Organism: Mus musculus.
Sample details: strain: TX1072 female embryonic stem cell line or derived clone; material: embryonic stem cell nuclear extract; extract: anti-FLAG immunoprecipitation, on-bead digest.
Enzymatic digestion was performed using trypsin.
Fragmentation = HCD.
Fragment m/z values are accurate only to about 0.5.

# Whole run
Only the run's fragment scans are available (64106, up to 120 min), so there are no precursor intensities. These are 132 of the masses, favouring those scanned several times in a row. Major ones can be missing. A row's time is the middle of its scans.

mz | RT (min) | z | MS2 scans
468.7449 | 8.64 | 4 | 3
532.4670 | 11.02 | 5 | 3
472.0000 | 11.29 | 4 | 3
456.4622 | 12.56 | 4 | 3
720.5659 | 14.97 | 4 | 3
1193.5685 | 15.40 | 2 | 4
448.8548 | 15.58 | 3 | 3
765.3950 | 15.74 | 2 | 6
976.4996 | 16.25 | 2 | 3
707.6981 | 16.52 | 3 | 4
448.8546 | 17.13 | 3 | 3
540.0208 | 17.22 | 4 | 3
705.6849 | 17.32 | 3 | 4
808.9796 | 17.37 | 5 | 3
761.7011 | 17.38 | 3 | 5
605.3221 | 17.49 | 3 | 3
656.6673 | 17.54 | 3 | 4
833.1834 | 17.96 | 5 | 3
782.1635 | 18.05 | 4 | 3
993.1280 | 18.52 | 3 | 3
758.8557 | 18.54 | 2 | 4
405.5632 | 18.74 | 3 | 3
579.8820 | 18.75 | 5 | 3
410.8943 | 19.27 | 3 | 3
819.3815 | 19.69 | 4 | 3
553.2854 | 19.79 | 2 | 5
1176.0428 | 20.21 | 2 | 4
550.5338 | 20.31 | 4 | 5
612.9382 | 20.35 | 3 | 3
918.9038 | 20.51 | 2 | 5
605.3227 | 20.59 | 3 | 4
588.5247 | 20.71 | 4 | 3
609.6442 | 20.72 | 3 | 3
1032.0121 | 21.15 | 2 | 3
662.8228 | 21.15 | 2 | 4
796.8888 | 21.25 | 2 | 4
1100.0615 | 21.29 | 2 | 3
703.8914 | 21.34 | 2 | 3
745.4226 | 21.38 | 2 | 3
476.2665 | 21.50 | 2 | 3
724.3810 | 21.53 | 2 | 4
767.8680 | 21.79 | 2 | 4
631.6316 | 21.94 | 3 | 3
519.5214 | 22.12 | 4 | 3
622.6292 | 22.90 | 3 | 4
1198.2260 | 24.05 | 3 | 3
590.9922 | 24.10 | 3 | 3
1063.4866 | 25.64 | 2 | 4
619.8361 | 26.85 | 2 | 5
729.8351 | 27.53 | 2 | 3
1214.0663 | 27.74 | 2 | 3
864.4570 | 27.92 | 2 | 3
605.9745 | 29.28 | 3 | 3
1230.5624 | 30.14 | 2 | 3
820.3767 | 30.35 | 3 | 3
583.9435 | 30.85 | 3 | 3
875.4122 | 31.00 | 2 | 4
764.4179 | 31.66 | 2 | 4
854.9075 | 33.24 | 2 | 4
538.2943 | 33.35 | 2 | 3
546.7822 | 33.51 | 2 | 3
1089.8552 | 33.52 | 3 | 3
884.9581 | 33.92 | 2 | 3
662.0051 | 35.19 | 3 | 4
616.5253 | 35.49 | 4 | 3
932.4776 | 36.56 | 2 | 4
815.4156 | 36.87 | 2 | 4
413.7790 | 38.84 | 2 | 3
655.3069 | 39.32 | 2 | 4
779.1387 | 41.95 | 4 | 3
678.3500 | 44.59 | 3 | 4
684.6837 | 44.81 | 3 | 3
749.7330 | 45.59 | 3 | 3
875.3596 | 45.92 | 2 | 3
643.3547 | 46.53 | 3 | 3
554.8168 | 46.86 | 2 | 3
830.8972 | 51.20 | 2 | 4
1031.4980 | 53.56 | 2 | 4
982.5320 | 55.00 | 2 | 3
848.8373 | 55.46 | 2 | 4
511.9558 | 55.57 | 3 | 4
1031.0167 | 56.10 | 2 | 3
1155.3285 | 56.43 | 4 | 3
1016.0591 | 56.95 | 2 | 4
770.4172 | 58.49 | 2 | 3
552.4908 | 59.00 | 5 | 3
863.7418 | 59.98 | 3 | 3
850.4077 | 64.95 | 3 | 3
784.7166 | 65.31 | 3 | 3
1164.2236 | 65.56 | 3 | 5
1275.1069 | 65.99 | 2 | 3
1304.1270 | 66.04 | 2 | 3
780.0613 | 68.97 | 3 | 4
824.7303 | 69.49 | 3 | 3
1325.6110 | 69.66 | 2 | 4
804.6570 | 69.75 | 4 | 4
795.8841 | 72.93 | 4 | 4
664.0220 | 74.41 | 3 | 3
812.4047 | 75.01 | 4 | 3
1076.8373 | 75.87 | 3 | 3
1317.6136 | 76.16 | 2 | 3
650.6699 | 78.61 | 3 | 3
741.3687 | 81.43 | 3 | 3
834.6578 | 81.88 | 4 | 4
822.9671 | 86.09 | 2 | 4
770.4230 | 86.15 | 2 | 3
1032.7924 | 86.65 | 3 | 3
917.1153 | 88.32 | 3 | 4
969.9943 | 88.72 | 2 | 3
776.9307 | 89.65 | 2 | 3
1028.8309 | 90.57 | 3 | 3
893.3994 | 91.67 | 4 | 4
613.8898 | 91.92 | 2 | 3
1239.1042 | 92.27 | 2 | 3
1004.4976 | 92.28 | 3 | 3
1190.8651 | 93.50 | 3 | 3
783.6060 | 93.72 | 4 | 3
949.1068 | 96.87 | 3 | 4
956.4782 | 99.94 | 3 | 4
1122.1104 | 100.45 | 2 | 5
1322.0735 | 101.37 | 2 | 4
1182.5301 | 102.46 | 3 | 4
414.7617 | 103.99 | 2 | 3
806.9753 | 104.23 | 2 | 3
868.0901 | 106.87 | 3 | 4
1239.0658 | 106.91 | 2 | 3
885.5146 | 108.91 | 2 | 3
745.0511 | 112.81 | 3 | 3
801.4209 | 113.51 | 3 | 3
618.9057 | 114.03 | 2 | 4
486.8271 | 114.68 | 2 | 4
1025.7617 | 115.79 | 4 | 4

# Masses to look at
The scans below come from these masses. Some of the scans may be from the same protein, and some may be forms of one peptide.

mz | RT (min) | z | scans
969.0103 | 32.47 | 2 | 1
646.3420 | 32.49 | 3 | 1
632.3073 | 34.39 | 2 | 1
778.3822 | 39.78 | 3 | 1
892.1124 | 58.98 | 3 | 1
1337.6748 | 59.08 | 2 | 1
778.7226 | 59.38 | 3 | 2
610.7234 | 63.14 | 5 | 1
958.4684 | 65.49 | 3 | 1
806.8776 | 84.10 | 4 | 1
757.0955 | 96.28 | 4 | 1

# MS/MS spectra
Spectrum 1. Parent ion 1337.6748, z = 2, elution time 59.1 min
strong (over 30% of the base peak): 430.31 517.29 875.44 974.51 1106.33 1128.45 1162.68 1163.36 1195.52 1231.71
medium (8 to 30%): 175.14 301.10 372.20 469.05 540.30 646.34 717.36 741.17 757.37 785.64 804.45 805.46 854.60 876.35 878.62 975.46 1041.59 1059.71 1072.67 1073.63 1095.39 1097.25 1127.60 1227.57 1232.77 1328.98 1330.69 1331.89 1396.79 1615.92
Fragment ions: 175.14 is y1, 372.20 is a5, 430.31 is y4, 517.29 is y5, 540.30 is b7-18, 646.34 is y6, 717.36 is y7, 757.37 is b9, 804.45 is y8, 805.46 is y8 13C, 875.44 is y9, 876.35 is y9 13C, 974.51 is y10, 975.46 is y10 13C, 1041.59 is b12-18, 1073.63 is y11, 1231.71 is y13, 1232.77 is y13 13C, 1328.98 is p-18^2, 1330.69 is y14, 1615.92 is y17
What it could be:
#1 GTAVASAQANSTPTSVASVVASAESPASR (90%)

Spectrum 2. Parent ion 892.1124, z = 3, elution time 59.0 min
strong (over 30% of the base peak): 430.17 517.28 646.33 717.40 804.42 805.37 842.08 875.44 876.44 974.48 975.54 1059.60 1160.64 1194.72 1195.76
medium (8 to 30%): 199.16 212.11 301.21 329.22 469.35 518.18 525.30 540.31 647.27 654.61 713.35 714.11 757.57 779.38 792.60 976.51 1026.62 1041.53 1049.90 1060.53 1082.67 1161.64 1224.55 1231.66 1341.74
Same neutral mass as scan 1, at another charge and at about the same time. Recurring here: scan 1's y4, y5, y6, y7, y8, y9, y10 and y13.
Fragment ions: 212.11 is b3-18, 301.21 is a4, 329.22 is b4, 430.17 is y4, 469.35 is b6-18, 517.28 is y5, 518.18 is y5 13C, 540.31 is b7-18, 646.33 is y6, 647.27 is y6 13C, 713.35 is b16-18^2, 717.40 is y7, 792.60 is b18-18^2, 804.42 is y8, 805.37 is y8 13C, 842.08 is b19-18^2, 875.44 is y9, 876.44 is y9 13C, 974.48 is y10, 975.54 is y10 13C, 1041.53 is b12-18, 1160.64 is y12, 1161.64 is y12 13C, 1231.66 is y13
What it could be:
#1 GTAVASAQANSTPTSVASVVASAESPASR (90%)

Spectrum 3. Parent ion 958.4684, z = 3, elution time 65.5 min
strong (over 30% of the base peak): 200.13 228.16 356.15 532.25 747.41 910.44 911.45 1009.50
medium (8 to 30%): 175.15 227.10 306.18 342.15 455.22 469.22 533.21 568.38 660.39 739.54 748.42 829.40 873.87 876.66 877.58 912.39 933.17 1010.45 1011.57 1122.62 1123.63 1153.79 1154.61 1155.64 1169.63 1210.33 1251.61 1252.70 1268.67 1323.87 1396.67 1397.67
Fragment ions: 175.15 is y1, 200.13 is a2, 228.16 is b2, 306.18 is y2, 342.15 is b3, 455.22 is b4, 532.25 is y4, 533.21 is y4 13C, 568.38 is b5, 660.39 is y5, 739.54 is y12^2, 747.41 is y6, 748.42 is y6 13C, 876.66 is b15^2, 910.44 is y7, 911.45 is y7 13C, 933.17 is b16^2 or y15-18^2, 1009.50 is y8, 1010.45 is y8 13C, 1122.62 is y9, 1123.63 is y9 13C, 1153.79 is y19^2, 1154.61 is b10, 1155.64 is b10 13C, 1210.33 is y20^2, 1251.61 is y10, 1252.70 is y10 13C, 1268.67 is b11, 1323.87 is y22^2, 1396.67 is b12, 1397.67 is b12 13C
What it could be:
#1 NLNIINTHAYNQPEELVYSQPEMR (99%)

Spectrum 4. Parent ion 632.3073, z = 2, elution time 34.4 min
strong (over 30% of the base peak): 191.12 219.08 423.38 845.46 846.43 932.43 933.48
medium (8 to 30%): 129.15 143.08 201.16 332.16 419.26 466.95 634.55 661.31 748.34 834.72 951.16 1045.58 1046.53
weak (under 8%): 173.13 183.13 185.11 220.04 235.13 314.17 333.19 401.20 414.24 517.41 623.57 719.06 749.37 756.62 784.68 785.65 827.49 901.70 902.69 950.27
Fragment ions: 129.15 is y1-18, 191.12 is a2, 201.16 is b2-18, 219.08 is b2, 314.17 is b3-18, 332.16 is b3, 401.20 is b4-18, 414.24 is y4, 419.26 is b4, 423.38 is y9^2, 466.95 is y10^2, 517.41 is y5, 661.31 is y7, 748.34 is y8, 749.37 is y8 13C, 827.49 is y9-18, 845.46 is y9, 846.43 is y9 13C, 932.43 is y10, 933.48 is y10 13C, 1045.58 is y11, 1046.53 is y11 13C
What it could be:
#1 SMLSPSGSCGPIK (99%)

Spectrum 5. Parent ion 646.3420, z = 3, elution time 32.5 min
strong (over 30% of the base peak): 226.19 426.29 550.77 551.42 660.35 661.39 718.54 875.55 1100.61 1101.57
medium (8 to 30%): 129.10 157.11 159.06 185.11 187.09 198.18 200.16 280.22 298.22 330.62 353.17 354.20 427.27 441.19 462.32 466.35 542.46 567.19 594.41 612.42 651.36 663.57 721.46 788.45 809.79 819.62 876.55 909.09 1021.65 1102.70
Fragment ions: 157.11 is y1-18, 159.06 is a2, 187.09 is b2, 330.62 is y6^2, 353.17 is b4-18, 462.32 is y4, 466.35 is b5-18, 550.77 is y10^2, 594.41 is b6-18, 612.42 is b6, 660.35 is y6, 661.39 is y6 13C, 663.57 is y12^2, 718.54 is y13-18^2, 788.45 is y7, 875.55 is y8, 876.55 is y8 13C, 1100.61 is y10, 1101.57 is y10 13C
What it could be:
#1 VSPSIQPQPQSQPTSLSR (90%)

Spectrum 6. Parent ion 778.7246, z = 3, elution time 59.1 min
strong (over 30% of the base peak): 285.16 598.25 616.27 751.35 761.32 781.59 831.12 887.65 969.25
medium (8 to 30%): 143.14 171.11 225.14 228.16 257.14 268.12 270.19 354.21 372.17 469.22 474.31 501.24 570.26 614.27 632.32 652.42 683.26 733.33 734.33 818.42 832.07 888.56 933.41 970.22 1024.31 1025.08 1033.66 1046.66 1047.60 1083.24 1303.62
Fragment ions: 143.14 is a2, 171.11 is b2, 270.19 is b3, 474.31 is y4, 652.42 is y12^2, 781.59 is y14^2, 818.42 is y7, 831.12 is y15^2, 887.65 is y16^2, 933.41 is y8, 969.25 is y17^2, 1046.66 is y9, 1303.62 is y12
What it could be:
#1 AVVQYLVEEGAEIDQTDKNGR (99%)

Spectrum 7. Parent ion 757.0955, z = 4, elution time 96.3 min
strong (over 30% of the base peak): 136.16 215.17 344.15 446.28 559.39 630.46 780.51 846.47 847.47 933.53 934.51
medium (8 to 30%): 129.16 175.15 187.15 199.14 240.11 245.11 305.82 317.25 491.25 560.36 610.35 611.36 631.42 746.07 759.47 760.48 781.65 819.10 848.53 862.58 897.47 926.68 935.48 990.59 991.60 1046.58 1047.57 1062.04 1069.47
Fragment ions: 136.16 is immonium Y, 175.15 is y1, 187.15 is a2, 215.17 is b2, 317.25 is y3, 344.15 is b3, 446.28 is y4, 491.25 is b4, 559.39 is y5, 630.46 is y6, 631.42 is y6 13C, 759.47 is y7, 760.48 is y7 13C, 780.51 is b14^2, 846.47 is y8, 847.47 is y8 13C, 926.68 is b16^2, 933.53 is y9, 934.51 is y9 13C, 990.59 is b17^2, 1046.58 is y10, 1047.57 is y10 13C
What it could be:
#1 VDEFPLCGHMVSDEYEQLSSEALEAAR (99%)

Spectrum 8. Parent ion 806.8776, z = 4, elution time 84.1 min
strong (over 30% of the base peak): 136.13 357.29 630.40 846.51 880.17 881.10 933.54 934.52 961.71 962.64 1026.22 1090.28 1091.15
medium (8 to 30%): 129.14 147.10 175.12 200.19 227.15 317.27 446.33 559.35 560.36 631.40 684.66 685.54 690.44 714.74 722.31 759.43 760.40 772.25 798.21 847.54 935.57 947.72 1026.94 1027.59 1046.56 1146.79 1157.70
Compared with scan 7, the neutral mass is about 199.13 Da heavier. The peaks in common include scan 7's y3, y4, y5, y6, y7, y8, y9 and y10. Shifted by that mass, divided by the ion's charge: scan 7's b4 to 690.44 (b6 here), b14^2 to 880.17 (b16^2 here), b16^2 to 1026.22 (b18^2 here), b17^2 to 1090.28 (b19^2 here).
Fragment ions: 136.13 is immonium Y, 175.12 is y1, 200.19 is b2, 317.27 is y3, 446.33 is y4, 559.35 is y5, 560.36 is y5 13C, 630.40 is y6, 631.40 is y6 13C, 684.66 is b18^3, 690.44 is b6, 714.74 is b13^2, 759.43 is y7, 760.40 is y7 13C, 846.51 is y8, 847.54 is y8 13C, 880.17 is b16^2, 933.54 is y9, 934.52 is y9 13C, 961.71 is b17^2, 1026.22 is b18^2, 1046.56 is y10, 1090.28 is b19^2, 1146.79 is b20^2, 1157.70 is y11-17
What it could be:
#1 AKVDEFPLCGHMVSDEYEQLSSEALEAAR (99%)

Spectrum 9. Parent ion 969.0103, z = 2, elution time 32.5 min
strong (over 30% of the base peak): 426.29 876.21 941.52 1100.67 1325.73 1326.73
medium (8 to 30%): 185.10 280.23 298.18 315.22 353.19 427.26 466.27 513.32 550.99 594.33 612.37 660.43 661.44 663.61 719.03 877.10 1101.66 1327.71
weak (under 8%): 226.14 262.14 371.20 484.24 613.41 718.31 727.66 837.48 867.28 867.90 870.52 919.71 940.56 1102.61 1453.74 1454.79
Same neutral mass as scan 5, in a different charge state and at about the same time. The peaks in common include scan 5's b6, y6, y10, y10^2 and y12^2.
Fragment ions: 262.14 is y2, 353.19 is b4-18, 371.20 is b4, 466.27 is b5-18, 484.24 is b5, 550.99 is y10^2, 594.33 is b6-18, 612.37 is b6, 613.41 is b6 13C, 660.43 is y6, 661.44 is y6 13C, 663.61 is y12^2, 727.66 is y13^2, 837.48 is b8, 867.28 is y16-18^2, 876.21 is y16^2, 919.71 is y17^2, 1100.67 is y10, 1101.66 is y10 13C, 1325.73 is y12, 1326.73 is y12 13C, 1453.74 is y13, 1454.79 is y13 13C
What it could be:
#1 VSPSIQPQPQSQPTSLSR (90%)

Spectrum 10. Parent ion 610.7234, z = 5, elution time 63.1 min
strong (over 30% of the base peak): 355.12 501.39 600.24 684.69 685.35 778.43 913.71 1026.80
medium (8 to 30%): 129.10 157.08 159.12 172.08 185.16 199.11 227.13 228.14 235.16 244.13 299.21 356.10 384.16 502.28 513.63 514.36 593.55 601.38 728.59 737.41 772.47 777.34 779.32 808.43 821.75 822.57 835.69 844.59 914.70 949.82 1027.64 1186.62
Fragment ions: 129.10 is y1-18, 227.13 is b2-17, 244.13 is b2, 384.16 is b4-18, 501.39 is b5, 502.28 is b5 13C, 600.24 is b6, 684.69 is y18^3, 835.69 is y14^2 or b23^3, 913.71 is y16^2, 1026.80 is y18^2, 1186.62 is y10
What it could be:
#1 DQSAVVVQGLPEGVAFKHPEHYDLATLK as its M+1 isotope (90%)

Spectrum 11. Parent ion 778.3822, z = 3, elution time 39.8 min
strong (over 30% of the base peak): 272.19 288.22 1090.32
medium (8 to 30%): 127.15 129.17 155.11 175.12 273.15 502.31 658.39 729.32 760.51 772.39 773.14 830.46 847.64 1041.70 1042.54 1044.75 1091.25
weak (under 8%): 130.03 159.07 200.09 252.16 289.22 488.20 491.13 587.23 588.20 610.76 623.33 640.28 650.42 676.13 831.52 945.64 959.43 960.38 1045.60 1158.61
Fragment ions: 127.15 is a2, 155.11 is b2, 175.12 is y1, 252.16 is b3, 272.19 is y2, 488.20 is y4, 587.23 is y5, 623.33 is b6-17, 658.39 is y6, 729.32 is y7, 772.39 is p-18^3, 830.46 is y8, 831.52 is y8 13C, 847.64 is y16^2, 945.64 is b9, 959.43 is y9, 960.38 is y9 13C, 1041.70 is y19^2, 1090.32 is y20^2, 1158.61 is y11
What it could be:
#1 GPPPQYPHAVMAQETAAVTDPR (99%)

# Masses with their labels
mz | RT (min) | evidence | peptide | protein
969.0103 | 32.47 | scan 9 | VSPSIQPQPQSQPTSLSR | Tns1
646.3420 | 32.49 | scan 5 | VSPSIQPQPQSQPTSLSR | Tns1
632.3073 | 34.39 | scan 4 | SMLSPSGSCGPIK | Gtf2i
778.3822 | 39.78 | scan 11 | GPPPQYPHAVMAQETAAVTDPR | Amotl2
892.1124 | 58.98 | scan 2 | GTAVASAQANSTPTSVASVVASAESPASR | Gatad2a
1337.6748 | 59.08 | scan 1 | GTAVASAQANSTPTSVASVVASAESPASR | Gatad2a
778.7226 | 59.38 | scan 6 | AVVQYLVEEGAEIDQTDKNGR | Tanc1
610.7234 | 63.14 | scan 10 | DQSAVVVQGLPEGVAFKHPEHYDLATLK as its M+1 isotope | Gtf2i
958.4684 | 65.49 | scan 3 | NLNIINTHAYNQPEELVYSQPEMR | Ptpn14
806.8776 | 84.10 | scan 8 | AKVDEFPLCGHMVSDEYEQLSSEALEAAR | Rpl10 (or a close relative)
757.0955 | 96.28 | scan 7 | VDEFPLCGHMVSDEYEQLSSEALEAAR | Rpl10 (or a close relative)

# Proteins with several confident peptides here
- Scans 4 and 10: 2 peptides of General transcription factor II-I (Gtf2i, Q9ESZ8). These scans cover residues 144-171 and 207-219 of its 998 residues.
- Scans 7 and 8: 2 peptides of Large ribosomal subunit protein uL16 (Rpl10, Q6ZWV3). These scans cover residues 41-69 of its 214 residues. Each could also come from a close relative.